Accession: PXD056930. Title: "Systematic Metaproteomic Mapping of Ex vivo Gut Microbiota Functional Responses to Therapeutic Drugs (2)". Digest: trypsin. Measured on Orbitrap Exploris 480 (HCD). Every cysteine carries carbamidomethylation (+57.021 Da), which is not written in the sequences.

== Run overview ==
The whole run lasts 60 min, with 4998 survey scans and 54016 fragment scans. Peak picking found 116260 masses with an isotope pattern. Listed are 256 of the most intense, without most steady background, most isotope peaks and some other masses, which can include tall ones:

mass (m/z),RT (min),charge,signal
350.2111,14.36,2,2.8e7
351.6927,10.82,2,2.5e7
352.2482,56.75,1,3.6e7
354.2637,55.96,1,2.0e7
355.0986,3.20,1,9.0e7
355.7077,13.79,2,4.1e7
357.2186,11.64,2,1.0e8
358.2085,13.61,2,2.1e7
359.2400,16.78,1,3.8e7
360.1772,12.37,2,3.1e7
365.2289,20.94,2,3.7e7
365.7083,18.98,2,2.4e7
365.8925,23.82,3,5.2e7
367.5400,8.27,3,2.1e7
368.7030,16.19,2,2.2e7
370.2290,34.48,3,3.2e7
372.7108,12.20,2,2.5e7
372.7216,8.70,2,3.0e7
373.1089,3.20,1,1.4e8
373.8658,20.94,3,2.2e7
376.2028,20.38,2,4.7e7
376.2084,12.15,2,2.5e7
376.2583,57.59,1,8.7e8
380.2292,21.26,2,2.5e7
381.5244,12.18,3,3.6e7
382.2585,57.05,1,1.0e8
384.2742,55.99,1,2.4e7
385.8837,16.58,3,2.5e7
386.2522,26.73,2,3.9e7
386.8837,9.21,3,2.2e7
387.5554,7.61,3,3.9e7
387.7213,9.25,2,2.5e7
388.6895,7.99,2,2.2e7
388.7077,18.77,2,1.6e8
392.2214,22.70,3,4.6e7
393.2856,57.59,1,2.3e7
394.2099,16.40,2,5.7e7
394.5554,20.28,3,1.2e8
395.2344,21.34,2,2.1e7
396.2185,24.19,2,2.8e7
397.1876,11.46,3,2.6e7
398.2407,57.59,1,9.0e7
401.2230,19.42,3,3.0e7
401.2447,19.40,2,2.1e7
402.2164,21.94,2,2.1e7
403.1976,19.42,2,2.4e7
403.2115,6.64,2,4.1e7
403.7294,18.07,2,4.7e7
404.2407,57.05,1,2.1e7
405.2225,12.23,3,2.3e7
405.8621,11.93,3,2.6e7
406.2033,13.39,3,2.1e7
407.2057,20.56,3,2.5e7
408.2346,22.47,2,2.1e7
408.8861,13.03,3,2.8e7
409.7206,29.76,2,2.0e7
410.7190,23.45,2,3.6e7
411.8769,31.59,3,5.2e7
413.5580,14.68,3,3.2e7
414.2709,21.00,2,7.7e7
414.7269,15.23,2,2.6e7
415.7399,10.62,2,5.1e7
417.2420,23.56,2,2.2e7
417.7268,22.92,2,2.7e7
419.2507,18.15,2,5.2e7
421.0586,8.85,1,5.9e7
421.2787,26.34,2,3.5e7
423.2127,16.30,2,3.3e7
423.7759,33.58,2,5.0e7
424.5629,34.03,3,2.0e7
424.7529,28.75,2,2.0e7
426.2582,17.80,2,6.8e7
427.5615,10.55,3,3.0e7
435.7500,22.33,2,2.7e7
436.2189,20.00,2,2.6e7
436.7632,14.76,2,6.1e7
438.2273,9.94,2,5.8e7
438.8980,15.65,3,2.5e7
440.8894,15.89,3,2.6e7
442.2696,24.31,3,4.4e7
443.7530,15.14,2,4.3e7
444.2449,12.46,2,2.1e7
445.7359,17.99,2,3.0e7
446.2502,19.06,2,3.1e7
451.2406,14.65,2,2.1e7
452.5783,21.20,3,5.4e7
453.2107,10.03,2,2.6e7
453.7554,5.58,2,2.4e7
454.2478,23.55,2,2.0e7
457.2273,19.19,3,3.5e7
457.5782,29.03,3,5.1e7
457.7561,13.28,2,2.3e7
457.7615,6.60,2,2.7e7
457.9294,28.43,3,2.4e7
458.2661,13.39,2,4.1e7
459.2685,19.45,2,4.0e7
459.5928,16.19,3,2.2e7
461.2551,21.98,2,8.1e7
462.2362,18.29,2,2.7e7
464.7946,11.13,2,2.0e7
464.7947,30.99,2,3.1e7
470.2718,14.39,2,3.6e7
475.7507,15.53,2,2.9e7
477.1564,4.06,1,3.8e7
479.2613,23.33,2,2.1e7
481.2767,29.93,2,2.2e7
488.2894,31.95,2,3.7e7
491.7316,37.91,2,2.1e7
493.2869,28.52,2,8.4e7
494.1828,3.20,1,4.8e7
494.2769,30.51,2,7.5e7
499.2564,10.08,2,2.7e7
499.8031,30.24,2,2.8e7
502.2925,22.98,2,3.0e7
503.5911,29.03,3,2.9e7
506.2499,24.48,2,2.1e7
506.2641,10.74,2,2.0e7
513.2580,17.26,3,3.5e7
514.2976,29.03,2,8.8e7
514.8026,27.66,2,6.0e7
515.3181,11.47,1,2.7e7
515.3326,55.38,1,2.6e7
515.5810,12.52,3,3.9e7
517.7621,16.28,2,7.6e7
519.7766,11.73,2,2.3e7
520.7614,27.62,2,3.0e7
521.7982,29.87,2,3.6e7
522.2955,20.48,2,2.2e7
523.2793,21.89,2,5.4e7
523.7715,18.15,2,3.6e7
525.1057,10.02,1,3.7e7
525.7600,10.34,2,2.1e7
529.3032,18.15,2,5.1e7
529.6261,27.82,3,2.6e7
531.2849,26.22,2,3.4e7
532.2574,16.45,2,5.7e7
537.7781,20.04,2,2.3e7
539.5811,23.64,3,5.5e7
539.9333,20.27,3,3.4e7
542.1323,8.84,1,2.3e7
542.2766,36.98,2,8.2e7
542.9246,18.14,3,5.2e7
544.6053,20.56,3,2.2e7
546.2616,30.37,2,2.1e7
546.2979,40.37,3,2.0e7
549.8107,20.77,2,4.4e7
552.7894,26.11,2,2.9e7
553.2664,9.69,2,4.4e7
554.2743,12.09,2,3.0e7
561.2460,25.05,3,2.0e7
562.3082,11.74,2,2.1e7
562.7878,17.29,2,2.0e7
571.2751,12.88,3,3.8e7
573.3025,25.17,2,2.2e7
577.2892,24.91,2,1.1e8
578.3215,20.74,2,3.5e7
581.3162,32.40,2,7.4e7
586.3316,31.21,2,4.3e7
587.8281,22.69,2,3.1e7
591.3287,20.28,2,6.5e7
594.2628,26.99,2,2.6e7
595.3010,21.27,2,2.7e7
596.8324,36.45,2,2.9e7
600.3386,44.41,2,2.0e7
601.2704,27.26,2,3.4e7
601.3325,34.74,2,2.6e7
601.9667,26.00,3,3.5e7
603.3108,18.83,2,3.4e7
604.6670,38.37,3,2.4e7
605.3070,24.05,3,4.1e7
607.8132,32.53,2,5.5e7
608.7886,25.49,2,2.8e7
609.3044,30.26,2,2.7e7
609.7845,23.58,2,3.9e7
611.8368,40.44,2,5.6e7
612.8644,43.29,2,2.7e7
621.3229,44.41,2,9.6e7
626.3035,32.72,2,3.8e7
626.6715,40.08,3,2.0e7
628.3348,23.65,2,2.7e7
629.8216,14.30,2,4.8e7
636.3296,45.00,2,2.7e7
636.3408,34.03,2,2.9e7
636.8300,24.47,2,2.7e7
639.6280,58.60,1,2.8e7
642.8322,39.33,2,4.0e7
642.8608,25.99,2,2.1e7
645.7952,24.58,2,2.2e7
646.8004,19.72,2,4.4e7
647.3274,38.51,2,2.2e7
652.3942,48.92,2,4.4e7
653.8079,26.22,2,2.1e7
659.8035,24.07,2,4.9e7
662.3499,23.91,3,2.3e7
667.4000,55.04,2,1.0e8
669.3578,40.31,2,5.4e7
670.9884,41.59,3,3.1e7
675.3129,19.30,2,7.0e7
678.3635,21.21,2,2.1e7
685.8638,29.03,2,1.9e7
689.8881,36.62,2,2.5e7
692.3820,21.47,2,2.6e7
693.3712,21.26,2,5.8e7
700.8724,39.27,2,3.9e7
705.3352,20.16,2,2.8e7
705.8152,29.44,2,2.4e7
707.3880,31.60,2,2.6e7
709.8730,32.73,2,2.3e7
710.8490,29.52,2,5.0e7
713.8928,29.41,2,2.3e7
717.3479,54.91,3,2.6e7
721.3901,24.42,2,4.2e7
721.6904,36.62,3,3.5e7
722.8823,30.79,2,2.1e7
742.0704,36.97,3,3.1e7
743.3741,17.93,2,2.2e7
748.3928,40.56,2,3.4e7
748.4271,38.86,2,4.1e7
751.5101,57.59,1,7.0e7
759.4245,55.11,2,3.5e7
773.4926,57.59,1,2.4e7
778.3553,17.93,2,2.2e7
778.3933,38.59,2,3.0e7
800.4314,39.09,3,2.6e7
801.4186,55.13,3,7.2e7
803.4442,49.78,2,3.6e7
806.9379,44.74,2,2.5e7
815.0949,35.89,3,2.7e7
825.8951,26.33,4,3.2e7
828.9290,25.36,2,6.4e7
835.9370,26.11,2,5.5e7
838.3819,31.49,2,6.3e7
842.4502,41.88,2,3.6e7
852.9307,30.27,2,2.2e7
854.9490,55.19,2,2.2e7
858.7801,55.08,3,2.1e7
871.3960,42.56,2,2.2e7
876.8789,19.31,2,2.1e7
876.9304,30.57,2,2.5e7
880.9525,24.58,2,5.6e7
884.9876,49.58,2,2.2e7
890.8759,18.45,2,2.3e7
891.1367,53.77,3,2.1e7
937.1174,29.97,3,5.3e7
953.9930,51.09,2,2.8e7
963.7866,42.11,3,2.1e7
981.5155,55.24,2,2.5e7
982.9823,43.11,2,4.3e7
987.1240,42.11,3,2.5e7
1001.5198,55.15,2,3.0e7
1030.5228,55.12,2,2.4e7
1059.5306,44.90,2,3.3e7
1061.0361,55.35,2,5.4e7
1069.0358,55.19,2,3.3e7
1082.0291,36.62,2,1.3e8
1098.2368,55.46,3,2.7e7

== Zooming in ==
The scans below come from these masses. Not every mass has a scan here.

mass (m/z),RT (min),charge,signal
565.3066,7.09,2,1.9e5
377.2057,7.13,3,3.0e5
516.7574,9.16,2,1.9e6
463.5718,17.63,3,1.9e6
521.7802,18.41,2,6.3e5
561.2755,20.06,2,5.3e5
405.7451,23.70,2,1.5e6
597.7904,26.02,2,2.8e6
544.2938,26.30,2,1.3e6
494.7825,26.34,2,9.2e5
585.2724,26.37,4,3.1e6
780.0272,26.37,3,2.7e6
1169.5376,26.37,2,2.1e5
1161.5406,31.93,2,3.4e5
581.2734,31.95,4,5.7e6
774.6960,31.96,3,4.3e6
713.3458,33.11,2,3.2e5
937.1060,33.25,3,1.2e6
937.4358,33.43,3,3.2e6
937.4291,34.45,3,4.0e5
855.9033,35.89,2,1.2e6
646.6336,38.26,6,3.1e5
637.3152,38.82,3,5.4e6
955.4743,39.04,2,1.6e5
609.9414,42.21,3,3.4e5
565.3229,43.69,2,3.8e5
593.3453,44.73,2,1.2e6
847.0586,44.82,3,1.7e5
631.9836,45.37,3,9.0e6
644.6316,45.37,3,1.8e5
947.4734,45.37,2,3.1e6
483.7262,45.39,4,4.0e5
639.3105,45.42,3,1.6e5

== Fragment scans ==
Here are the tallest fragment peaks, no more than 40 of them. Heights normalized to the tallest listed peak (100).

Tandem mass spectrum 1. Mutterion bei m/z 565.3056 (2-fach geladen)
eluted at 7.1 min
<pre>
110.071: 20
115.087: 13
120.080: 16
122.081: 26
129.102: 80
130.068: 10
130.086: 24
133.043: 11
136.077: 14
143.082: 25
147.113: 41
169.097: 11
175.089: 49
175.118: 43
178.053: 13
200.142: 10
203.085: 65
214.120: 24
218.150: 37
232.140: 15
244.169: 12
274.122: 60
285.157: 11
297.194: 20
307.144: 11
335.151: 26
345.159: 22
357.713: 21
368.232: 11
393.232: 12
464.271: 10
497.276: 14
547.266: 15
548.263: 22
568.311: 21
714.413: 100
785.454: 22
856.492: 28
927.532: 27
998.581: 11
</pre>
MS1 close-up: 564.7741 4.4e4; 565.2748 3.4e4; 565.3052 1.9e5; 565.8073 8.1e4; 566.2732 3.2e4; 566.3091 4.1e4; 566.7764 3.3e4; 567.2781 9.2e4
Fragment matches: y7 = 714.413, y1-H2O = 129.102, b2 = 203.085, b3 = 274.122, a2 = 175.089, y1 = 147.113, y2 = 218.150, y9 = 856.492, y10 = 927.532, int(AA) = 143.082, y1-NH3 = 130.086, int(AAA) = 214.120, y8 = 785.454, b4 = 345.159, y7^2 = 357.713, int(PAKAEA) = 568.311, int(PAK) = 297.194, int(PAKAE) = 497.276, int(AA-CO) = 115.087, y8^2 = 393.232, int(AAAA) = 285.157, int(AP) = 169.097, y11 = 998.581, int(APAK) = 368.232, y10^2 = 464.271, y2-H2O = 200.142
Rank 1: MAAAAPAKAEAK
Estimated probability: 0.99
Runners-up: nothing close

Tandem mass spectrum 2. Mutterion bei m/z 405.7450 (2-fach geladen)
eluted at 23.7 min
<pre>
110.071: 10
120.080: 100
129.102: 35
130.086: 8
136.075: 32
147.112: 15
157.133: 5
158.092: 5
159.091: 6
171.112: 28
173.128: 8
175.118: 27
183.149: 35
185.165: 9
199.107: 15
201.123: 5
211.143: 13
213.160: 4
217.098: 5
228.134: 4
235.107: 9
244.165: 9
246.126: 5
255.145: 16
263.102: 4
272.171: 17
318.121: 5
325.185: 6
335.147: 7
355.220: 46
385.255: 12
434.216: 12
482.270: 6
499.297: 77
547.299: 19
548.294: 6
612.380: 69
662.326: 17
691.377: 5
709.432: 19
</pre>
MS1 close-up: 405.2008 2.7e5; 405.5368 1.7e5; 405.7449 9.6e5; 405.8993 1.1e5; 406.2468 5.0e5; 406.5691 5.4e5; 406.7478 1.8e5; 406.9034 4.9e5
Fragment matches: y4 = 499.297, y5 = 612.380, y6^2 = 355.220, int(PL-CO) = 183.149, a2 = 171.112, y1 = 175.118, y6 = 709.432, y2 = 272.171, y2-NH3 = 255.145, b2 = 199.107, int(PL) = 211.143, y3 = 385.255, int(PLN) = 325.185, y4-NH3 = 482.270, y1-NH3 = 158.092, int(LN) = 228.134
Rank 1: TPLNLPR
Estimated probability: 0.95
Runners-up: nothing close

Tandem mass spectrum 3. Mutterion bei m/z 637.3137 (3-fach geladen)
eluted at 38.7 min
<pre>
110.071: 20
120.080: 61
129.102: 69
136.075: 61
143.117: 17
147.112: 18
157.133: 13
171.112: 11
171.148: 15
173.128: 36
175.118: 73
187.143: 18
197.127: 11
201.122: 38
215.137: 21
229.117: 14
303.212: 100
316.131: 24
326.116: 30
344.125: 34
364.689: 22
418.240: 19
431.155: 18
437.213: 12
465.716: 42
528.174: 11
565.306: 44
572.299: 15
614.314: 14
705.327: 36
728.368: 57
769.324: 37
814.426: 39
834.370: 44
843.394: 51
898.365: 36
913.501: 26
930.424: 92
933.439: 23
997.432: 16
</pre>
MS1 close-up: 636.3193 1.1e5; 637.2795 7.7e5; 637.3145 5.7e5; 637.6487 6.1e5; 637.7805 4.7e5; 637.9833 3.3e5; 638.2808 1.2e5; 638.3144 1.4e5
Fragment matches: y1 = 175.118, immonium F = 120.080, y7-CH4SO = 834.370, b7 = 814.426, b2 = 201.122, y6 = 769.324, y6-CH4SO = 705.327, y7 = 898.365, a2 = 173.128, b8 = 913.501, y8-CH4SO = 933.439, y8 = 997.432, b5 = 572.299, y3 = 437.213
Rank 1: SLKNELEVVEGM[Oxidation]QFDR
Estimated probability: 0.99
Runners-up: nothing close

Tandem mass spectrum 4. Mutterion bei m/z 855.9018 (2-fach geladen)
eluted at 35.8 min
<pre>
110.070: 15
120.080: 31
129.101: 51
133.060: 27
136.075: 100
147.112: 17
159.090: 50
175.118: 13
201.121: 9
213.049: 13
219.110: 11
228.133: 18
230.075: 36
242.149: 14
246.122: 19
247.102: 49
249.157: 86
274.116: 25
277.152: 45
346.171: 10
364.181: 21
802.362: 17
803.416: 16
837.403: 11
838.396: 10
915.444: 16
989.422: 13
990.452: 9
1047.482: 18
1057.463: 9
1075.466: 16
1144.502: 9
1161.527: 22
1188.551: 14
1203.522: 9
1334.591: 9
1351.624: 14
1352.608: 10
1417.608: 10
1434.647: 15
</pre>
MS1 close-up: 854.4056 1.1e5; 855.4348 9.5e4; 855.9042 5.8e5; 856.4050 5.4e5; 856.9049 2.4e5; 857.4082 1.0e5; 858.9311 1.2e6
Fragment matches: immonium Y = 136.075, a2 = 249.157, immonium W = 159.090, y2 = 247.102, b2 = 277.152, y2-NH3 = 230.075, y1 = 133.060, int(SW) = 274.116, y10 = 1161.527, b3 = 364.181, int(SW-CO) = 246.122, int(IN) = 228.133, y9 = 1047.482, y8-NH3 = 915.444, y7 = 803.416, y12 = 1434.647, b11 = 1351.624, b3-H2O = 346.171, y12-NH3 = 1417.608, y10-NH3 = 1144.502, b11-NH3 = 1334.591
Rank 1: LYSWNDESDKLINN
Estimated probability: 0.99
Runners-up: nothing close

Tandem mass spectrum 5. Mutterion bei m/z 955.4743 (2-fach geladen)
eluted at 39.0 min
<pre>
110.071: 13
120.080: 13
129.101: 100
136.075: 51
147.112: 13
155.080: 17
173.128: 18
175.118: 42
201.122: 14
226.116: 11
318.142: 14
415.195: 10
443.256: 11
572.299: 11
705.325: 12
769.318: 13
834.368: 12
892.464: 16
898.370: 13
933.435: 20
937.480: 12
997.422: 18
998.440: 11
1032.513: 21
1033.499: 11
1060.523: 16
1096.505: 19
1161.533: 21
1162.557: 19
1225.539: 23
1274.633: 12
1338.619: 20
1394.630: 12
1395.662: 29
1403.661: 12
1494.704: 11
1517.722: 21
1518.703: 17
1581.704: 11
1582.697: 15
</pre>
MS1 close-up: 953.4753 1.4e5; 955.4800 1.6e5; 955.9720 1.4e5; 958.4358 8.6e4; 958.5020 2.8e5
Same neutral mass as scan 3, in a different charge state and at about the same time. Shared peaks include scan 3's b2, b5, y1, y6, y7 and y8.
Fragment matches: y1 = 175.118, y10 = 1225.539, y8-CH4SO = 933.435, y11 = 1338.619, y9 = 1096.505, y8 = 997.422, a2 = 173.128, y13+i = 1582.697, b2 = 201.122, immonium F = 120.080, y6 = 769.318, y7 = 898.370, y6-CH4SO = 705.325, y7-CH4SO = 834.368, y12-CH4SO = 1403.661, y13 = 1581.704, b5 = 572.299, b4 = 443.256
Rank 1: SLKNELEVVEGM[Oxidation]QFDR
Estimated probability: 0.99
Runners-up: nothing close

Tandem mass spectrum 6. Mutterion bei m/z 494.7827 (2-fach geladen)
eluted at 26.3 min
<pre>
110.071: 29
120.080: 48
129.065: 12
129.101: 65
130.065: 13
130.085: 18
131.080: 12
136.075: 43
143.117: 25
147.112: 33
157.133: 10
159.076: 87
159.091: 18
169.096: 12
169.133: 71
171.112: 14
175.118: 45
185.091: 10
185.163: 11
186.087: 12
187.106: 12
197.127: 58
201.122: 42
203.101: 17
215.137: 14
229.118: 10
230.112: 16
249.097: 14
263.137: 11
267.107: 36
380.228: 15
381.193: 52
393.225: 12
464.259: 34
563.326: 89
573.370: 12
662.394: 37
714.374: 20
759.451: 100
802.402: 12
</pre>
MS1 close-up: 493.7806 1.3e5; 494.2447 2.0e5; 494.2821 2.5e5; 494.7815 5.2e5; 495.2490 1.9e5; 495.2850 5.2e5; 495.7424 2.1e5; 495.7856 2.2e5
Fragment matches: y7 = 759.451, y5 = 563.326, b2 = 159.076, int(PV-CO) = 169.133, int(PV) = 197.127, immonium F = 120.080, y1 = 175.118, y6 = 662.394, y4 = 464.259, int(VA-CO) = 143.117, b3 = 230.112, y7^2 = 380.228, int(VA) = 171.112, int(GA) = 129.065, int(AP) = 169.096, a2 = 131.080, y3 = 393.225
Rank 1: TGAPVVAFAR
Estimated probability: 0.99
Runners-up: nothing close

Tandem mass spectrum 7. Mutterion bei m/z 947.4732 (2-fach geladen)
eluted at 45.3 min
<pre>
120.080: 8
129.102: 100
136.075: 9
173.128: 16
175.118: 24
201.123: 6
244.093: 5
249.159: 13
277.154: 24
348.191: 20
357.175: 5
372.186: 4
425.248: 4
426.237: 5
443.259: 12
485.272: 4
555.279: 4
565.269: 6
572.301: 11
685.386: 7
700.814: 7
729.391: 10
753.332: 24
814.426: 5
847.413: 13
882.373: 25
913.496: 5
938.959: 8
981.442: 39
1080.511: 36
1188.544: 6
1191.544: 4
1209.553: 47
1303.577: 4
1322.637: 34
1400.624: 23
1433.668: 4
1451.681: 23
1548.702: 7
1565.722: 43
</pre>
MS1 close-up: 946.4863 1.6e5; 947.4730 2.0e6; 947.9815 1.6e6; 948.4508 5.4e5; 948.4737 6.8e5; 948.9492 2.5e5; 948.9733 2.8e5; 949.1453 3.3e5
Relative to scan 3, the neutral mass is about 15.99 Da lighter. Shared peaks include that scan's b2, b5, b7, b8 and y1. Shifted by that mass: that scan's y6 to 753.332, y7 to 882.373, y8 to 981.442.
Fragment matches: y10 = 1209.553, y13 = 1565.722, y8 = 981.442, y9 = 1080.511, y11 = 1322.637, y7 = 882.373, y1 = 175.118, y6 = 753.332, y12 = 1451.681, a2 = 173.128, y14^2 = 847.413, b4 = 443.259, b5 = 572.301, precursor-NH3^2 = 938.959, immonium F = 120.080, y13-NH3 = 1548.702, b6 = 685.386, b2 = 201.123, y4 = 565.269, b7 = 814.426, int(NE) = 244.093, b8 = 913.496, b4-NH3 = 426.237, int(NEL) = 357.175, int(LKNE) = 485.272, y12-H2O = 1433.668, int(KNE) = 372.186, b5-NH3 = 555.279, y10-H2O = 1191.544, b4-H2O = 425.248
Rank 1: SLKNELEVVEGMQFDR
Estimated probability: 0.99
Runners-up: nothing close
Further peaks fit a co-eluting peptide: IYAFPDANNCPWGELK (2+, m/z 947.94): b2 = 277.154, b3 = 348.191, y6 = 729.391, y10 = 1188.544, y11 = 1303.577, y12 = 1400.624

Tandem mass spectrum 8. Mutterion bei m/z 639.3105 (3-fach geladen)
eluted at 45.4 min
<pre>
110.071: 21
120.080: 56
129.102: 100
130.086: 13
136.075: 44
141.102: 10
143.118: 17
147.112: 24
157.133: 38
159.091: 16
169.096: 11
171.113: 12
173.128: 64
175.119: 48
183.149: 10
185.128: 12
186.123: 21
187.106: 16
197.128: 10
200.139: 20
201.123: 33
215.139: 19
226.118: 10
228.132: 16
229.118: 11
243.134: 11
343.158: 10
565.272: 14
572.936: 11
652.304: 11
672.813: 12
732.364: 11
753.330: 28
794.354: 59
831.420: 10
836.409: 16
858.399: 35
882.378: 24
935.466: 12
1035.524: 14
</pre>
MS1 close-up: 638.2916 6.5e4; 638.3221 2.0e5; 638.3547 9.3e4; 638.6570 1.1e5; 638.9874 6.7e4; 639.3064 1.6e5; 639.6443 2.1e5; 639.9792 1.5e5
Against scan 7, this peptide measures about 21.98 Da heavier. The peaks in common include scan 7's b2, y1, y4, y6 and y7. Shifted by that mass, divided by the ion's charge: scan 7's b7 to 836.409, b8 to 935.466, y14^2 to 858.399.
Fragment matches: a2 = 173.128, y13^2 = 794.354, immonium F = 120.080, y1 = 175.119, y14^2 = 858.399, b2 = 201.123, y6 = 753.330, y7 = 882.378, int(EL-CO) = 215.139, b7 = 836.409, y4 = 565.272, y11^2 = 672.813, b8 = 935.466, int(VE) = 229.118, int(EL) = 243.134
Rank 1: SLKNELEVVEGMQFDR with a sodium ion in place of a proton (+21.982 Da); the site is not settled
Estimated probability: 0.90
Runners-up: nothing close

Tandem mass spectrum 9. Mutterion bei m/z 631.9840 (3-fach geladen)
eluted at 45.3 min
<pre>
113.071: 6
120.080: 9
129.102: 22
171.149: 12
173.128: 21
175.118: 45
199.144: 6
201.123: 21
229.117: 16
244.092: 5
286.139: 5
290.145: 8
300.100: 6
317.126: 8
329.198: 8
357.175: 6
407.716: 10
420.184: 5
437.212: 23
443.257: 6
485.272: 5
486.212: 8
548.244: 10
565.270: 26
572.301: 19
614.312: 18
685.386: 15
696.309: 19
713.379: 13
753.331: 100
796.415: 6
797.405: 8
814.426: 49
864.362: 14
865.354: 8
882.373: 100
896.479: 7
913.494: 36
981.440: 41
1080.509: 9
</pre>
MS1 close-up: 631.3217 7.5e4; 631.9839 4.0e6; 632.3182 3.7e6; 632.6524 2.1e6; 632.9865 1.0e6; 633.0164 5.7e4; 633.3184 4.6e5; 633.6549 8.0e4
The same neutral mass as scan 7, in a different charge state and at about the same time. Shared peaks include scan 7's b7, b8, y1, y4, y6, y7, y8 and y9.
Fragment matches: y6 = 753.331, y7 = 882.373, b7 = 814.426, y1 = 175.118, y8 = 981.440, b8 = 913.494, y4 = 565.270, y3 = 437.212, b2 = 201.123, a2 = 173.128, y5 = 696.309, b5 = 572.301, int(EV) = 229.117, b6 = 685.386, y7-H2O = 864.362, int(VV-CO) = 171.149, b7^2 = 407.716, y4-NH3 = 548.244, y9 = 1080.509, immonium F = 120.080, y7-NH3 = 865.354, y2 = 290.145, int(GMQ) = 317.126, b7-NH3 = 797.405, b7-H2O = 796.415, int(VV) = 199.144, b4 = 443.257, int(NEL) = 357.175, int(VEG) = 286.139, int(NE) = 244.092, y3-NH3 = 420.184, int(LKNE) = 485.272
Rank 1: SLKNELEVVEGMQFDR
Estimated probability: 0.99
Runners-up: nothing close

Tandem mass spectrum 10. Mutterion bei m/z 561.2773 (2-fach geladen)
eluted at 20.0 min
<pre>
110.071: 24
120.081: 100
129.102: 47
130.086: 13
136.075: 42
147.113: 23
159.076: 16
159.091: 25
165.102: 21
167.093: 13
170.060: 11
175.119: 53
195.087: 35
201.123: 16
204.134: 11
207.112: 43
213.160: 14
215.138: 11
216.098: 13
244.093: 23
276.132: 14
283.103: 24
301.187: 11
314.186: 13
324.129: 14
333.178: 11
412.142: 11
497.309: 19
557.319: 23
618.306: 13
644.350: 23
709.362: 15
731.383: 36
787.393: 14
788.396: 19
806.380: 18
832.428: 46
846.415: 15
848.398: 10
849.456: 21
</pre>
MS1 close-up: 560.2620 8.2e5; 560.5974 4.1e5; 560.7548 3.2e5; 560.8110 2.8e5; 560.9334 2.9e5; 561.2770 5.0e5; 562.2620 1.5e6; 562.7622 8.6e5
Fragment matches: immonium F = 120.081, y1-H2O = 129.102, y1 = 147.113, y8 = 846.415, b2 = 276.132, y1-NH3 = 130.086, y6 = 618.306, y2 = 204.134, y3 = 333.178
Rank 1: FQEVADVEGK
Estimated probability: 0.99
Runners-up: nothing close
Further peaks fit a co-eluting peptide: SGM[Oxidation]TSSPVWR (2+, m/z 562.26): y1 = 175.119, y4 = 557.319, y5 = 644.350, y6 = 731.383, y7 = 832.428

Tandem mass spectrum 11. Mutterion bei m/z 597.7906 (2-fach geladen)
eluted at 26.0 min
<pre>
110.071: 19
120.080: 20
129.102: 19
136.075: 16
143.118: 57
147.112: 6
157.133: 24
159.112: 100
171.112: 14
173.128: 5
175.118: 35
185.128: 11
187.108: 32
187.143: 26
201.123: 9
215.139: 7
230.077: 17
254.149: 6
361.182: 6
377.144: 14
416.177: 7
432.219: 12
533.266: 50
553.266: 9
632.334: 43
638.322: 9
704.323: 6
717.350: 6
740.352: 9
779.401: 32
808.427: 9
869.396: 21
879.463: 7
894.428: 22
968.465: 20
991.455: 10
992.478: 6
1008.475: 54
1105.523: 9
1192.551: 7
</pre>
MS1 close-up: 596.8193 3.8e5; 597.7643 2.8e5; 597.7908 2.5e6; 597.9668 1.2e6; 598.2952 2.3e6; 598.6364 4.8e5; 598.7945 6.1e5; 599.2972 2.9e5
Fragment matches: a2 = 159.112, y9 = 1008.475, y5 = 533.266, y6 = 632.334, y1 = 175.118, b2 = 187.108, y7 = 779.401, y8 = 894.428, immonium F = 120.080, int(ND) = 230.077, int(NDF) = 377.144, y4 = 432.219, int(VT) = 201.123, b4 = 416.177, y3 = 361.182, int(VT-CO) = 173.128
Rank 1: SVNDFVTAADR
Estimated probability: 0.99
Runners-up: nothing close
Further peaks fit a co-eluting peptide: GITINTSHVEYETATR (3+, m/z 597.97): b2 = 171.112, y6 = 740.352, y7 = 869.396, y8 = 968.465, y9 = 1105.523, y10 = 1192.551

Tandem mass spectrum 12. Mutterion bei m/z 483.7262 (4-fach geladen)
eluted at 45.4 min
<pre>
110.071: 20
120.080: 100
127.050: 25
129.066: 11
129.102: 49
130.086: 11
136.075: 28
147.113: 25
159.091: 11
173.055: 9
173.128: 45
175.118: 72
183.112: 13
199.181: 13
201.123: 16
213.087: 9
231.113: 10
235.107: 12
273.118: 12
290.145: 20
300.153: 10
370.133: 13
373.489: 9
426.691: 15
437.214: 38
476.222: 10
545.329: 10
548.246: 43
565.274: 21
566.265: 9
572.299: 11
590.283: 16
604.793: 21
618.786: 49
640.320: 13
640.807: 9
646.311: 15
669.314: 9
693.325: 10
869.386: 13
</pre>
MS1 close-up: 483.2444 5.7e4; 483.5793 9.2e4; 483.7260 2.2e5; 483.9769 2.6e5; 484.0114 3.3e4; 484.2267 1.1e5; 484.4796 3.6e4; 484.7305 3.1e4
Relative to scan 7, this peptide measures about 37.94 Da heavier. Recurring here: that scan's b2, b5, y1 and y4.
Fragment matches: immonium F = 120.080, y1 = 175.118, b11^2 = 618.786, a2 = 173.128, y4-NH3 = 548.246, y3 = 437.214, y4 = 565.274, y2 = 290.145, b10^2 = 590.283, b2 = 201.123, b7^2 = 426.691, b2-H2O = 183.112, y2-NH3 = 273.118, b5 = 572.299, b8^2 = 476.222
Rank 1: SLKNELEVVEGMQFDR + a calcium ion in place of two protons (+37.947 Da) (site open)
Estimated probability: 0.90
Runners-up: nothing close

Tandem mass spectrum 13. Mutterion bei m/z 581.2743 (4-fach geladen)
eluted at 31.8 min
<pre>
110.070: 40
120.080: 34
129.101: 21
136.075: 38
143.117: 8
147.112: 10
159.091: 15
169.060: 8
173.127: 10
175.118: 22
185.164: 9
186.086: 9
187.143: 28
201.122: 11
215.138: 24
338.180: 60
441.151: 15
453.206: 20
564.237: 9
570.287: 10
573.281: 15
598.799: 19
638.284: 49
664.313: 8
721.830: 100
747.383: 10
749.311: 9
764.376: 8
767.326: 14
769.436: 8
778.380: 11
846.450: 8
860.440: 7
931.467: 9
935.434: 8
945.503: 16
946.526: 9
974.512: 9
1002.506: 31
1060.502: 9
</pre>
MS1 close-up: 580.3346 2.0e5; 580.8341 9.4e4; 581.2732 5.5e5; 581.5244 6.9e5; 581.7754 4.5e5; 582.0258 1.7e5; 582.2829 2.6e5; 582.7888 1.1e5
Fragment matches: b13^2 = 721.830, y2 = 338.180, y5 = 638.284, immonium H = 110.070, immonium Y = 136.075, b9 = 1002.506, y1 = 175.118, y3 = 453.206, b11^2 = 598.799, immonium W = 159.091, int(HGMD) = 441.151, y6 = 767.326, b14^2 = 778.380, b10^2 = 570.287, b8 = 931.467, y6-H2O = 749.311, y4-NH3 = 564.237, int(GQ) = 186.086, a9 = 974.512, b17^2 = 935.434, b12^2 = 664.313, b7 = 860.440
Rank 1: VYRPSAWAAHGMDIEGQDYR
Estimated probability: 0.99
Runners-up: nothing close

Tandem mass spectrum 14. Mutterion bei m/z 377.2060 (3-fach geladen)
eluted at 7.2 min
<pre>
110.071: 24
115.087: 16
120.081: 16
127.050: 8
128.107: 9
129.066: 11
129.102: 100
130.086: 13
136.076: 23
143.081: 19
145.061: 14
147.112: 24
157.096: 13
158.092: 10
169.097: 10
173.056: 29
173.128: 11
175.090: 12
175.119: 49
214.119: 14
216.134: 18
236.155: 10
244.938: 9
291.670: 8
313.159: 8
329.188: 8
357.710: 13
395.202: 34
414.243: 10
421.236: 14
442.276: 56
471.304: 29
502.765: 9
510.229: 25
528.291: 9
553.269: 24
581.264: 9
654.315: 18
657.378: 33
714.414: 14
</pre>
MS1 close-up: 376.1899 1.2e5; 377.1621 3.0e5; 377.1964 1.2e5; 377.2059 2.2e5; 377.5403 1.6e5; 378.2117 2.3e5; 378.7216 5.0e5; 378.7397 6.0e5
The same neutral mass as scan 1, in a different charge state and at about the same time. The peaks in common include that scan's y1, y7 and y7^2.
Fragment matches: y1-H2O = 129.102, y1 = 147.112, y7 = 714.414, y7^2 = 357.710, y1-NH3 = 130.086, a2 = 175.090, y3-H2O = 329.188
Rank 1: MAAAAPAKAEAK
Estimated probability: 0.60
Runners-up: nothing close

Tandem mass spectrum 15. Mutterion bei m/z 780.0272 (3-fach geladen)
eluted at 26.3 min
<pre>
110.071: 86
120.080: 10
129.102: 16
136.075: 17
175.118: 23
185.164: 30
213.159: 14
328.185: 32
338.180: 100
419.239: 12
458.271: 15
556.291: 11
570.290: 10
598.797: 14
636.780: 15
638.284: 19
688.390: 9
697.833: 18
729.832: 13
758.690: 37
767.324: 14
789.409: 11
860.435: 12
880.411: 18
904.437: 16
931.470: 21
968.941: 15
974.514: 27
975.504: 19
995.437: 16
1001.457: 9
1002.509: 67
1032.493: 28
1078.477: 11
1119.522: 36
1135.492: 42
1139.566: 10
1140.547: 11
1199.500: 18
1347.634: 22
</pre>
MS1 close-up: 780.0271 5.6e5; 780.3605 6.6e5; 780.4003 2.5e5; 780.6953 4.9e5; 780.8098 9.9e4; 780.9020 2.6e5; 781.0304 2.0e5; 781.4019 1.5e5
Relative to scan 13, this peptide measures about 15.99 Da heavier. Shared peaks include that scan's b8, b9, b10^2, b11^2, y1, y2, y5 and y6. Moved by the same mass, divided by the ion's charge: scan 13's b13^2 to 729.832.
Fragment matches: y2 = 338.180, immonium H = 110.071, b9 = 1002.509, y10-CH4SO = 1135.492, precursor-CH4SO^3 = 758.690, a9 = 974.514, y1 = 175.118, b8 = 931.470, y5 = 638.284, y7 = 880.411, y10 = 1199.500, immonium Y = 136.075, y8 = 995.437, b11^2 = 598.797, y6 = 767.324, b13^2 = 729.832, b3 = 419.239, b7 = 860.435, y9-CH4SO = 1078.477, b10 = 1139.566, b10^2 = 570.290
Rank 1: VYRPSAWAAHGM[Oxidation]DIEGQDYR
Estimated probability: 0.99
Runners-up: nothing close

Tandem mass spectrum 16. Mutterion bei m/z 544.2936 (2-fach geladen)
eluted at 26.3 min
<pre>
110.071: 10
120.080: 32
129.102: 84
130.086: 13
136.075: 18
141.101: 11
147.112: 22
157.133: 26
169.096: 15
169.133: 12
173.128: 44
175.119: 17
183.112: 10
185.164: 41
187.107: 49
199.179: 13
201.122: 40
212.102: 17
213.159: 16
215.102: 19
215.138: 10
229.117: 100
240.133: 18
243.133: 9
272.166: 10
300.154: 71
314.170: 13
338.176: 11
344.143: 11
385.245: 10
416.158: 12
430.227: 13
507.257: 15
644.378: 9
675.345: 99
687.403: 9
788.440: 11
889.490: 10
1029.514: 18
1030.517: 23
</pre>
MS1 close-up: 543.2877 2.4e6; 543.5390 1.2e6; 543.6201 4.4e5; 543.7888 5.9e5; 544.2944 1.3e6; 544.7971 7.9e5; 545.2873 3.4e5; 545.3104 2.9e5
Fragment matches: b2 = 229.117, y6 = 675.345, y1-H2O = 129.102, b3 = 300.154, a2 = 201.122, y1 = 147.112, y4 = 507.257, y1-NH3 = 130.086, int(PASC) = 416.158, y6^2 = 338.176
Rank 1: LDAIPASCLK
Estimated probability: 0.99
Runners-up: nothing close

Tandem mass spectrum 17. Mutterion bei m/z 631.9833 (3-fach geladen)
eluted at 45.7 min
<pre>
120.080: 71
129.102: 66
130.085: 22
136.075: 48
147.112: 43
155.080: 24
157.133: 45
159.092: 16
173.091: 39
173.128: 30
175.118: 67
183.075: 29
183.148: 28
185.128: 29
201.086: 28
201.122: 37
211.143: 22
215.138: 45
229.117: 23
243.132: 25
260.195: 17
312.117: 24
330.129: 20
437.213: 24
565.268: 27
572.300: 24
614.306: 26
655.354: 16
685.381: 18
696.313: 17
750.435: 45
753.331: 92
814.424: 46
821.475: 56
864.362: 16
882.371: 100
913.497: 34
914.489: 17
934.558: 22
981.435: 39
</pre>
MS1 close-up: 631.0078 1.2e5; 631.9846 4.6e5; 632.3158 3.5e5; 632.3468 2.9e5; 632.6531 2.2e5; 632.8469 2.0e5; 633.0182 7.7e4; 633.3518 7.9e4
Same precursor as scan 9 and at about the same time. Shared peaks include scan 9's b8, y1, y3, y4, y5, y6, y7 and y8.
Fragment matches: y7 = 882.371, y6 = 753.331, immonium F = 120.080, y1 = 175.118, b7 = 814.424, int(EL-CO) = 215.138, y8 = 981.435, b2 = 201.122, b8 = 913.497, a2 = 173.128, y4 = 565.268, int(EL) = 243.132, y3 = 437.213, b5 = 572.300, int(EV) = 229.117, b6 = 685.381, y5 = 696.313, y7-H2O = 864.362
Rank 1: SLKNELEVVEGMQFDR
Estimated probability: 0.99
Runners-up: nothing close
Further peaks fit a co-eluting peptide: EAELATLEFLK (2+, m/z 632.35): y1 = 147.112, b2 = 201.086, y2 = 260.195, b3 = 330.129, y6 = 750.435, y7 = 821.475, y8 = 934.558

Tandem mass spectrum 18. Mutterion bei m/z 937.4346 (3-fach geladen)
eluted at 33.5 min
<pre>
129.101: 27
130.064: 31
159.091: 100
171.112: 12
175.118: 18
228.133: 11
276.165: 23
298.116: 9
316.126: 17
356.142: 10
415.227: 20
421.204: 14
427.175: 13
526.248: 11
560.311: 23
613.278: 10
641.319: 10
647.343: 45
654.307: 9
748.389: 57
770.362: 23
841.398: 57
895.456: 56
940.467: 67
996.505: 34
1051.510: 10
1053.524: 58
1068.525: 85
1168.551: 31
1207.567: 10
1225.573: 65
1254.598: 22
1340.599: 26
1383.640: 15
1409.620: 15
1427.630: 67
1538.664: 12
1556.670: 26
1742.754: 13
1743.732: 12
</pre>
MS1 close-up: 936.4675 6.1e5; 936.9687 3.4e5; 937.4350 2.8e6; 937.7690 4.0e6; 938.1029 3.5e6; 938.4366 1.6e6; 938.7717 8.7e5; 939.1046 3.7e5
Fragment matches: immonium W = 159.091, b11 = 1068.525, y14 = 1427.630, b10 = 940.467, y12 = 1225.573, y10 = 1053.524, y7 = 748.389, b9 = 841.398, y8 = 895.456, y6 = 647.343, y9 = 996.505, y11 = 1168.551, y13 = 1340.599, y15 = 1556.670, y2 = 276.165, b8 = 770.362, y5 = 560.311, b12 = 1254.598, b5 = 415.227, y1 = 175.118, int(WE) = 316.126, y14-H2O = 1409.620, b13 = 1383.640, b9^2 = 421.204, y16 = 1742.754, y15-H2O = 1538.664, int(AV) = 171.112, b11-NH3^2 = 526.248, int(VQ) = 228.133, int(PEE) = 356.142, y12-H2O = 1207.567, b7 = 641.319, int(PEEAVQ) = 654.307, int(WE-H2O) = 298.116
Rank 1: KAGASPEEAVQWESDGN[Deamidated]GTFTSGNITR
Estimated probability: 0.99
Runners-up: nothing close

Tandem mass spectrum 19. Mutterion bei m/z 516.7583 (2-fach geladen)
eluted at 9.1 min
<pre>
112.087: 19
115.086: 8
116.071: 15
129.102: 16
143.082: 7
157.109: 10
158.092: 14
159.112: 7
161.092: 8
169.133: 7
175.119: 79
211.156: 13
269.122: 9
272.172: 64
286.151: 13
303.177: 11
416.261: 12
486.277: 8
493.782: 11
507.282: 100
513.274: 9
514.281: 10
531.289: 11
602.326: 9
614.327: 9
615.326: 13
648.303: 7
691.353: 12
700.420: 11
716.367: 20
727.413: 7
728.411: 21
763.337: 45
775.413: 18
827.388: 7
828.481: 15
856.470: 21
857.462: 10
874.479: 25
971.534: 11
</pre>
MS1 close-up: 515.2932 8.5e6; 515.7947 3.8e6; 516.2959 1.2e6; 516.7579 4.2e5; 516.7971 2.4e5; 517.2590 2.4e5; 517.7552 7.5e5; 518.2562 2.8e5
Fragment matches: y1 = 175.119, y7 = 716.367, immonium R-NH3 = 112.087, y1-NH3 = 158.092, y3-NH3 = 286.151, y4 = 416.261, y5 = 531.289, y3 = 303.177, y1-H2O = 157.109, y6 = 602.326, y5-H2O = 513.274, a2 = 161.092
Rank 1: STQNADLAGR
Estimated probability: 0.99
Runners-up: nothing close

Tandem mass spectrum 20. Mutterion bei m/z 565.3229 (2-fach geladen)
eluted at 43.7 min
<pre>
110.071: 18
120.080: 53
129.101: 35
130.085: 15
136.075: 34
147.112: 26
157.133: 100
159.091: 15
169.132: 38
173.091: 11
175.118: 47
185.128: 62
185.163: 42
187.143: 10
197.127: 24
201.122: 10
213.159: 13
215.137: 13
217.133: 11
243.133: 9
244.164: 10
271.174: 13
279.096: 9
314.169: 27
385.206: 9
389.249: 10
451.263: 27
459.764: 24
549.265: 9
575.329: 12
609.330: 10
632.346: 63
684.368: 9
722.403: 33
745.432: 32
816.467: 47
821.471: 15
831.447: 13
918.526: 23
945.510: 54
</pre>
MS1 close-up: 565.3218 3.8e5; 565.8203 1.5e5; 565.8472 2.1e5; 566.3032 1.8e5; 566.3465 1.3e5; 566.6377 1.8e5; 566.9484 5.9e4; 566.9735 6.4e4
Fragment matches: a2 = 157.133, y5 = 632.346, b2 = 185.128, y8 = 945.510, y1 = 175.118, y7 = 816.467, y6 = 745.432, b3 = 314.169, int(TI-H2O) = 197.127, immonium W = 159.091, int(TI) = 215.137, y2-NH3 = 271.174, y4 = 575.329, y3 = 389.249, int(TI-CO) = 187.143, b4 = 385.206, int(LE) = 243.133
Rank 1: ALEALGWTIR
Estimated probability: 0.99
Runners-up: nothing close

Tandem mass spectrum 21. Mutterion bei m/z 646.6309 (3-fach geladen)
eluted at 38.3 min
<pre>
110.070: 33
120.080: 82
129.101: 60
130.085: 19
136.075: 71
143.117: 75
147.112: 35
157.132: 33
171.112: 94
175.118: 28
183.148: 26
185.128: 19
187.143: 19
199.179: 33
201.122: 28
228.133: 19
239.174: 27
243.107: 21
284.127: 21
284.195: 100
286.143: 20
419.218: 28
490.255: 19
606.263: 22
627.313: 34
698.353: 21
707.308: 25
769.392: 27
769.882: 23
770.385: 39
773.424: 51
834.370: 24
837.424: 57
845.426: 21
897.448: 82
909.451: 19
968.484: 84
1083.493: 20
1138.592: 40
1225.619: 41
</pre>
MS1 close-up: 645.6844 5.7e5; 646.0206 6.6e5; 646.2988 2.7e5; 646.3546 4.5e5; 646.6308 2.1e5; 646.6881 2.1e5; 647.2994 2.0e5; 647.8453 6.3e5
Fragment matches: immonium F = 120.080, immonium Y = 136.075, immonium H = 110.070, y1 = 175.118, y6 = 707.308, b7 = 834.370, y5 = 606.263
Rank 1: LHDTYGFPADLTGDVCR as its M+1 isotope
Estimated probability: 0.60
Runners-up: nothing close

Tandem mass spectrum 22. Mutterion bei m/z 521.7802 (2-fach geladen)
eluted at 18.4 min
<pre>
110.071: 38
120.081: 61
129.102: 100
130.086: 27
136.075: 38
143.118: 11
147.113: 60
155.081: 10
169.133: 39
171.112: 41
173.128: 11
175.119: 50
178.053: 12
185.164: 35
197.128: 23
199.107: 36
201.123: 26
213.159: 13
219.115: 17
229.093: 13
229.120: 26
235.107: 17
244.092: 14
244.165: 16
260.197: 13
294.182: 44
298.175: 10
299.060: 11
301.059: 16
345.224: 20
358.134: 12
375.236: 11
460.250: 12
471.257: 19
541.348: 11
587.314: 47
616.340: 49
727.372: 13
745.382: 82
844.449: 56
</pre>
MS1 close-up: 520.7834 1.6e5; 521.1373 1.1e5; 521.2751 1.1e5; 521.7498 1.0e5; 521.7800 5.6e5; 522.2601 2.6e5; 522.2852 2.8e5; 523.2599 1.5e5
Fragment matches: y7 = 745.382, y8 = 844.449, y1 = 175.119, y6 = 616.340, a2 = 171.112, b2 = 199.107, y3 = 345.224, y9^2 = 471.257, y7-H2O = 727.372, y4 = 460.250, b3 = 298.175
Rank 1: TPVEGVDVAR
Estimated probability: 0.99
Runners-up: nothing close

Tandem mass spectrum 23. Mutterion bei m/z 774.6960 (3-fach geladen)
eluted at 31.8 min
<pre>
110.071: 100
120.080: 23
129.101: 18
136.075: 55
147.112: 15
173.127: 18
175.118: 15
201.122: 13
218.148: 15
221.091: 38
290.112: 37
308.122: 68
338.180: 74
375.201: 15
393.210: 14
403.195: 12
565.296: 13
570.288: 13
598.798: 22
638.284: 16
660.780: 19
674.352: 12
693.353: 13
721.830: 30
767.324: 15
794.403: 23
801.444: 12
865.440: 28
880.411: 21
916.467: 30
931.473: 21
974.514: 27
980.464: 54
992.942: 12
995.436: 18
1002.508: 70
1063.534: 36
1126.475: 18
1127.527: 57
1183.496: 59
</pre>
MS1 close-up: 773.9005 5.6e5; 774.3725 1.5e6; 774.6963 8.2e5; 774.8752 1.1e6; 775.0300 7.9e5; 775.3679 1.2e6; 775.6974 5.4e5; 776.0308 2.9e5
The same neutral mass as scan 13, at another charge and at about the same time. Shared peaks include that scan's b9, b10^2, b11^2, b13^2, y1, y2, y5 and y6.
Fragment matches: immonium H = 110.071, y2 = 338.180, b9 = 1002.508, y10 = 1183.496, immonium Y = 136.075, b13^2 = 721.830, a9 = 974.514, b11^2 = 598.798, y7 = 880.411, b8 = 931.473, y11^2 = 660.780, y8 = 995.436, y9 = 1126.475, y5 = 638.284, y1 = 175.118, y6 = 767.324, b10^2 = 570.288, b18^2 = 992.942, b6 = 674.352
Rank 1: VYRPSAWAAHGMDIEGQDYR
Estimated probability: 0.99
Runners-up: nothing close
Further peaks fit a co-eluting peptide: YGSLFDATQTM[Oxidation]VAK (2+, m/z 774.37): y1 = 147.112, y2 = 218.148, b2 = 221.091, b3 = 308.122, y5 = 565.296, y6 = 693.353, y7 = 794.403, y8 = 865.440, y9 = 980.464, y10 = 1127.527

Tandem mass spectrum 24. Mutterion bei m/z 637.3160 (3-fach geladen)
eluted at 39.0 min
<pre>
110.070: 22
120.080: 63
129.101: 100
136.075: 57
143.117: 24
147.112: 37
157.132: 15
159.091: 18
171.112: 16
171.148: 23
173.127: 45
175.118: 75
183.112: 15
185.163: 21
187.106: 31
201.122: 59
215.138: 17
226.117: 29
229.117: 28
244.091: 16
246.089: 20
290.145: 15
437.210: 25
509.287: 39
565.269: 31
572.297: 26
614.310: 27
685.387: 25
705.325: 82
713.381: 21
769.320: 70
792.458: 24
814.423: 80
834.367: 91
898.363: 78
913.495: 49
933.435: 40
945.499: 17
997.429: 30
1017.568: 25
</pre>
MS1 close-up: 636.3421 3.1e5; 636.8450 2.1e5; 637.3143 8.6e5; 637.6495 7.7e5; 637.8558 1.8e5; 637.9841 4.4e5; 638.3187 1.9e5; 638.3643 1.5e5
The same precursor as scan 3 and at about the same time. The peaks in common include scan 3's b5, b7, b8, y1, y3, y6, y7 and y8.
Fragment matches: y7-CH4SO = 834.367, y6-CH4SO = 705.325, b7 = 814.423, y7 = 898.363, y1 = 175.118, y6 = 769.320, immonium F = 120.080, b2 = 201.122, b8 = 913.495, a2 = 173.127, y8-CH4SO = 933.435, y4 = 565.269, y8 = 997.429, int(EV) = 229.117, b5 = 572.297, y3 = 437.210, b6 = 685.387, int(NE) = 244.091, b2-H2O = 183.112, y2 = 290.145
Rank 1: SLKNELEVVEGM[Oxidation]QFDR
Estimated probability: 0.99
Runners-up: nothing close

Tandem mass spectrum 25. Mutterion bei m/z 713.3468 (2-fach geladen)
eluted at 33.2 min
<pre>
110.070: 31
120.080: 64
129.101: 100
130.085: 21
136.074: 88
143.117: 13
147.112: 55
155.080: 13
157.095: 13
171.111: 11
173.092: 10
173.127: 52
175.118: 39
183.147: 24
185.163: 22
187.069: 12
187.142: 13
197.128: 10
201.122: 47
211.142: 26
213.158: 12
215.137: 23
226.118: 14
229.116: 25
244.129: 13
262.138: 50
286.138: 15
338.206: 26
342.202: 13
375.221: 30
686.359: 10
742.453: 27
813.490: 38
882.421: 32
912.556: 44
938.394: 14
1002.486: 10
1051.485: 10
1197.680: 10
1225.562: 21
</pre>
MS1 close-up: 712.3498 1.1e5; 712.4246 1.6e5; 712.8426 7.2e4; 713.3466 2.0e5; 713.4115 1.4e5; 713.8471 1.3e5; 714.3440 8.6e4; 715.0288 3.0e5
Fragment matches: immonium F = 120.080, a2 = 173.127, b2 = 201.122, y1 = 175.118, y8 = 882.421, y11 = 1225.562
Rank 1: TVDDISFVTDTGR
Estimated probability: 0.90
Runners-up: nothing close

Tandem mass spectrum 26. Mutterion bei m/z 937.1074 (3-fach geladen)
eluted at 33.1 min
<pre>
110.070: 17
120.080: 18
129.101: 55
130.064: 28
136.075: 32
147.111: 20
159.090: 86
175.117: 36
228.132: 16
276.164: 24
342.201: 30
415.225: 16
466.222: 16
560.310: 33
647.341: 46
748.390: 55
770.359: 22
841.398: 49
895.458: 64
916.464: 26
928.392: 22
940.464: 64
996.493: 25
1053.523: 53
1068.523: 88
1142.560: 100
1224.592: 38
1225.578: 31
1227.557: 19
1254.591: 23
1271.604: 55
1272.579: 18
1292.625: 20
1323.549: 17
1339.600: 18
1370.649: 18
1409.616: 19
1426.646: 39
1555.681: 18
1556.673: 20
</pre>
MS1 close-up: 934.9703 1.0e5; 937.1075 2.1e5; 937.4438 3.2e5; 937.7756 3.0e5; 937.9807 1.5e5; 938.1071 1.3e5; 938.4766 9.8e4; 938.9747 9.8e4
Relative to scan 18, the neutral mass is about 0.98 Da lighter. Shared peaks include that scan's y1, y2, y5, y6, y7, y8, y9 and y10. Moved by the same mass: scan 18's y12 to 1224.592, y13 to 1339.600, y14 to 1426.646, y15 to 1555.681.
Fragment matches: b11 = 1068.523, immonium W = 159.090, y8 = 895.458, b10 = 940.464, y7 = 748.390, y10 = 1053.523, b9 = 841.398, y6 = 647.341, y14 = 1426.646, y12 = 1224.592, y1 = 175.117, y5 = 560.310, y9 = 996.493, y2 = 276.164, b12 = 1254.591, b8 = 770.359, y15+i = 1556.673, y14-NH3 = 1409.616, y13 = 1339.600, y15 = 1555.681, b3-H2O^2 = 120.080, int(VQ) = 228.132, b5 = 415.225
Rank 1: KAGASPEEAVQWESDGNGTFTSGNITR
Estimated probability: 0.99
Runners-up: nothing close

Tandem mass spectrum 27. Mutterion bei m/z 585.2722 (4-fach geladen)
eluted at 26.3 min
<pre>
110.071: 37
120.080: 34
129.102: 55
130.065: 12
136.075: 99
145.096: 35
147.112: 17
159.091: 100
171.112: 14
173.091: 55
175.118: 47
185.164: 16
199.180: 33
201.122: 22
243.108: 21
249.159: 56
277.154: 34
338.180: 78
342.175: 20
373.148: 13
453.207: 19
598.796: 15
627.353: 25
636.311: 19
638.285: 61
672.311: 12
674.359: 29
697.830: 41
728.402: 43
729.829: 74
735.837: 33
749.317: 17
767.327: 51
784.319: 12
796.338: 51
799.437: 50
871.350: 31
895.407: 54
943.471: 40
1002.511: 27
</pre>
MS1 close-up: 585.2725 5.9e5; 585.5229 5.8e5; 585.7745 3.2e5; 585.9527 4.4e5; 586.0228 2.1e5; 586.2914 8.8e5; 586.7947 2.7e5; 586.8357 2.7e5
Same neutral mass as scan 15, in a different charge state and at about the same time. Recurring here: scan 15's b9, b11^2, b13^2, y1, y2, y5 and y6.
Fragment matches: immonium W = 159.091, immonium Y = 136.075, y2 = 338.180, b13^2 = 729.829, y5 = 638.285, y6 = 767.327, y1 = 175.118, immonium H = 110.071, b6 = 674.359, b9 = 1002.511, y3 = 453.207, y6-H2O = 749.317, b11^2 = 598.796, b12^2 = 672.311
Rank 1: VYRPSAWAAHGM[Oxidation]DIEGQDYR
Estimated probability: 0.99
Runners-up: nothing close

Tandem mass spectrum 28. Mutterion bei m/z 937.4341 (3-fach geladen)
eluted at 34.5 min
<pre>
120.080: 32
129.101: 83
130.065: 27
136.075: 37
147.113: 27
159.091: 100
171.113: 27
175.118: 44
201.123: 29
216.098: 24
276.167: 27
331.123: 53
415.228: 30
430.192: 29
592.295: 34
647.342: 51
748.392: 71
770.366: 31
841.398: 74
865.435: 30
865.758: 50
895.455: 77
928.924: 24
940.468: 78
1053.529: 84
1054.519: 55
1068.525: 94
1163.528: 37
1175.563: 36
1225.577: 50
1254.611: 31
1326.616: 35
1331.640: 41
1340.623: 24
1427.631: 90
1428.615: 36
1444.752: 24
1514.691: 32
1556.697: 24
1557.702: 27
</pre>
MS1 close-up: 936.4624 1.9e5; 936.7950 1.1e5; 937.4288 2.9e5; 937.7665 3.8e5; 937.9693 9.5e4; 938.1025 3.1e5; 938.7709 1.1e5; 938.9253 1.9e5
Same precursor as scan 18. Shared peaks include scan 18's y6, y7, y8, y10, y12, y13, y14 and y15.
Fragment matches: immonium W = 159.091, b11 = 1068.525, y14 = 1427.631, y10 = 1053.529, b10 = 940.468, y8 = 895.455, b9 = 841.398, y7 = 748.392, int(GN[Deamidated]GT) = 331.123, y6 = 647.342, y12 = 1225.577, y1 = 175.118, b3-H2O^2 = 120.080, b12 = 1254.611, b8 = 770.366, b5 = 415.228, y15+i = 1557.702, int(AV) = 171.113, y2 = 276.167, int(GAS) = 216.098, y13 = 1340.623, y15 = 1556.697
Rank 1: KAGASPEEAVQWESDGN[Deamidated]GTFTSGNITR
Estimated probability: 0.95
Runners-up: nothing close

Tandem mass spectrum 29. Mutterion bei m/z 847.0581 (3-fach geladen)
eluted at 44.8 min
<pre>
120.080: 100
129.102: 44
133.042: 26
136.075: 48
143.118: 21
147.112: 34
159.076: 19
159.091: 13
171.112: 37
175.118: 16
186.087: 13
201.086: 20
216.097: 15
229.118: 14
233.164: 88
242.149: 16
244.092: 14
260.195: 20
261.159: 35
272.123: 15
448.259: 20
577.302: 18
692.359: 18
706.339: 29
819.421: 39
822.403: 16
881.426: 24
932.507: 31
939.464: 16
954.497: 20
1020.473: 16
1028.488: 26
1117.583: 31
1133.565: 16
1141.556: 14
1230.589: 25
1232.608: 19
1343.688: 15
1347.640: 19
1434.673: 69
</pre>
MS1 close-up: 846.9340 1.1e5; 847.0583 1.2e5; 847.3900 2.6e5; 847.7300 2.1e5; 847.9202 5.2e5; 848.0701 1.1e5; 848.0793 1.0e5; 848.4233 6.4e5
Fragment matches: immonium F = 120.080, y1-H2O = 129.102, y1 = 147.112, immonium C(cam) = 133.042, y8 = 1028.488, y7 = 881.426, y2 = 260.195, b9 = 822.403, y9 = 1141.556
Rank 1: GHGVIETGACANACLFTEDFELK
Estimated probability: 0.90
Runners-up: nothing close

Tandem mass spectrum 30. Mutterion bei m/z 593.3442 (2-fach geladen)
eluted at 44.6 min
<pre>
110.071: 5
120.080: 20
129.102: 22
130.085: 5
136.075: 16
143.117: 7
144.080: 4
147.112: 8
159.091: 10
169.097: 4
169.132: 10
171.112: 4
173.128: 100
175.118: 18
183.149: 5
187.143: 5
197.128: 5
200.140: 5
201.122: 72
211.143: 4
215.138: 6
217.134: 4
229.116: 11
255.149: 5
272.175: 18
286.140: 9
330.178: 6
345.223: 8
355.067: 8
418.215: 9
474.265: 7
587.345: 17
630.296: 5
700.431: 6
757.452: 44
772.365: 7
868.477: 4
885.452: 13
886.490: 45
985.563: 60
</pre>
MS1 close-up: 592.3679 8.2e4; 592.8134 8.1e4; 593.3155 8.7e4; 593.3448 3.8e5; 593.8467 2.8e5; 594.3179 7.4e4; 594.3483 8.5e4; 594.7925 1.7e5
Fragment matches: a2 = 173.128, b2 = 201.122, y9 = 985.563, y8 = 886.490, y7 = 757.452, y1 = 175.118, y5 = 587.345, int(VE) = 229.116, int(VEG) = 286.140, y3 = 345.223, y4 = 474.265, int(GI-CO) = 143.117, y6 = 700.431, y8-H2O = 868.477, int(GI) = 171.112
Rank 1: TVVEGILEAVR
Estimated probability: 0.99
Runners-up: nothing close

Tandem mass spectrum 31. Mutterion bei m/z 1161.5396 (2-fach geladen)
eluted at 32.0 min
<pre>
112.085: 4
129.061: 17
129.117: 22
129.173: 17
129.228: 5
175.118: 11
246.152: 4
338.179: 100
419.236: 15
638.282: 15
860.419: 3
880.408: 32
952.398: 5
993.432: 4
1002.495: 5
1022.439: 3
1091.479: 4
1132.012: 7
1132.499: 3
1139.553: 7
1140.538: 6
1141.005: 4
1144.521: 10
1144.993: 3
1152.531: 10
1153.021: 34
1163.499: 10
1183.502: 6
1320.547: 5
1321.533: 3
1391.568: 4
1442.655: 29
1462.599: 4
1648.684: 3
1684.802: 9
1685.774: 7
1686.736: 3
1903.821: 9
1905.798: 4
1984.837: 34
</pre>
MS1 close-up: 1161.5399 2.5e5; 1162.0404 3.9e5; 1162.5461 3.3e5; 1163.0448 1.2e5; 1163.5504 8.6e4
Same neutral mass as scan 23, at another charge and at about the same time. The peaks in common include that scan's y1, y2, y5, y7 and y10.
Fragment matches: y2 = 338.179, precursor-NH3^2 = 1153.021, y7 = 880.408, b13 = 1442.655, y5 = 638.282, b3 = 419.236, y1 = 175.118, precursor-H2O^2 = 1152.531, y17 = 1903.821, b10 = 1139.553, y10 = 1183.502, y11 = 1320.547, immonium R-NH3 = 112.085
Rank 1: VYRPSAWAAHGMDIEGQDYR
Estimated probability: 0.90
Runners-up: nothing close

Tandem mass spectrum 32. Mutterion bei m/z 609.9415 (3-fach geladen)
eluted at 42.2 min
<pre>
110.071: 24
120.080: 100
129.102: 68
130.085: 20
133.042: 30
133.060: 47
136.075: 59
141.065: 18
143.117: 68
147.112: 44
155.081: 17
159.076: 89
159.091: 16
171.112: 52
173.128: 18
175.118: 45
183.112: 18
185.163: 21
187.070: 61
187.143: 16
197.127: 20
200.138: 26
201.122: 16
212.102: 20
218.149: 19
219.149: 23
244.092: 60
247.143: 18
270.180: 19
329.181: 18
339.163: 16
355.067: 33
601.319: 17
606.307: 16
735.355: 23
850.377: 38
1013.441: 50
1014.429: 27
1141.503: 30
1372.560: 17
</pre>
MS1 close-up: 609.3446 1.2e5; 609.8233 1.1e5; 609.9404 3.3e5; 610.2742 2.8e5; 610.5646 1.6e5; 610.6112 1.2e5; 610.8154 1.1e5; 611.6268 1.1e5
Fragment matches: immonium F = 120.080, a2 = 159.076, int(GI-CO) = 143.117, b2 = 187.070, b3 = 244.092, immonium Y = 136.075, int(GI) = 171.112, y7 = 1013.441, y1 = 175.118, y6 = 850.377, immonium C(cam) = 133.042, y8 = 1141.503, immonium H = 110.071, y5 = 735.355, int(GIV) = 270.180, y10 = 1372.560, y4 = 606.307, b4-H2O = 339.163
Rank 1: DAGIVACQYDEFFHR
Estimated probability: 0.99
Runners-up: nothing close

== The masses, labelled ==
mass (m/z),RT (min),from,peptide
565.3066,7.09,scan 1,MAAAAPAKAEAK
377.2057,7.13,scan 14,MAAAAPAKAEAK (uncertain)
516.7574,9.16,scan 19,STQNADLAGR
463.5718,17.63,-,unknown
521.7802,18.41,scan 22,TPVEGVDVAR
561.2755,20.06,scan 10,FQEVADVEGK
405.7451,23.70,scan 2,TPLNLPR
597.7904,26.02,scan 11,SVNDFVTAADR
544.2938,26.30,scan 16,LDAIPASCLK
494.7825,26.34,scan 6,TGAPVVAFAR
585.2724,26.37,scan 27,VYRPSAWAAHGM[Oxidation]DIEGQDYR
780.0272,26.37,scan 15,VYRPSAWAAHGM[Oxidation]DIEGQDYR
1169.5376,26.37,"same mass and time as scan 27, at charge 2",VYRPSAWAAHGM[Oxidation]DIEGQDYR
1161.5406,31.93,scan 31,VYRPSAWAAHGMDIEGQDYR
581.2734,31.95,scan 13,VYRPSAWAAHGMDIEGQDYR
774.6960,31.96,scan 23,VYRPSAWAAHGMDIEGQDYR
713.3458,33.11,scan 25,TVDDISFVTDTGR
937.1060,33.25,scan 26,KAGASPEEAVQWESDGNGTFTSGNITR
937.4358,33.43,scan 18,KAGASPEEAVQWESDGN[Deamidated]GTFTSGNITR
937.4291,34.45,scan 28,KAGASPEEAVQWESDGN[Deamidated]GTFTSGNITR
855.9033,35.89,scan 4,LYSWNDESDKLINN
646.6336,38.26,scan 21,LHDTYGFPADLTGDVCR as its M+1 isotope (uncertain)
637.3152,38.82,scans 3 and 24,SLKNELEVVEGM[Oxidation]QFDR
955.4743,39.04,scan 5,SLKNELEVVEGM[Oxidation]QFDR
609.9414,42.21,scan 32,DAGIVACQYDEFFHR
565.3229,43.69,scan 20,ALEALGWTIR
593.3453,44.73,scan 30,TVVEGILEAVR
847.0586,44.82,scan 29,GHGVIETGACANACLFTEDFELK
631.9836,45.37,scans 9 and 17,SLKNELEVVEGMQFDR
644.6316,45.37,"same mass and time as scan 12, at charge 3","SLKNELEVVEGMQFDR plus a calcium ion in place of two protons (+37.947 Da), site not determined"
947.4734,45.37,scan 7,SLKNELEVVEGMQFDR
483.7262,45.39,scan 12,SLKNELEVVEGMQFDR with a calcium ion in place of two protons (+37.947 Da) (unlocalised)
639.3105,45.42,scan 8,SLKNELEVVEGMQFDR with a sodium ion in place of a proton (+21.982 Da); the site is not settled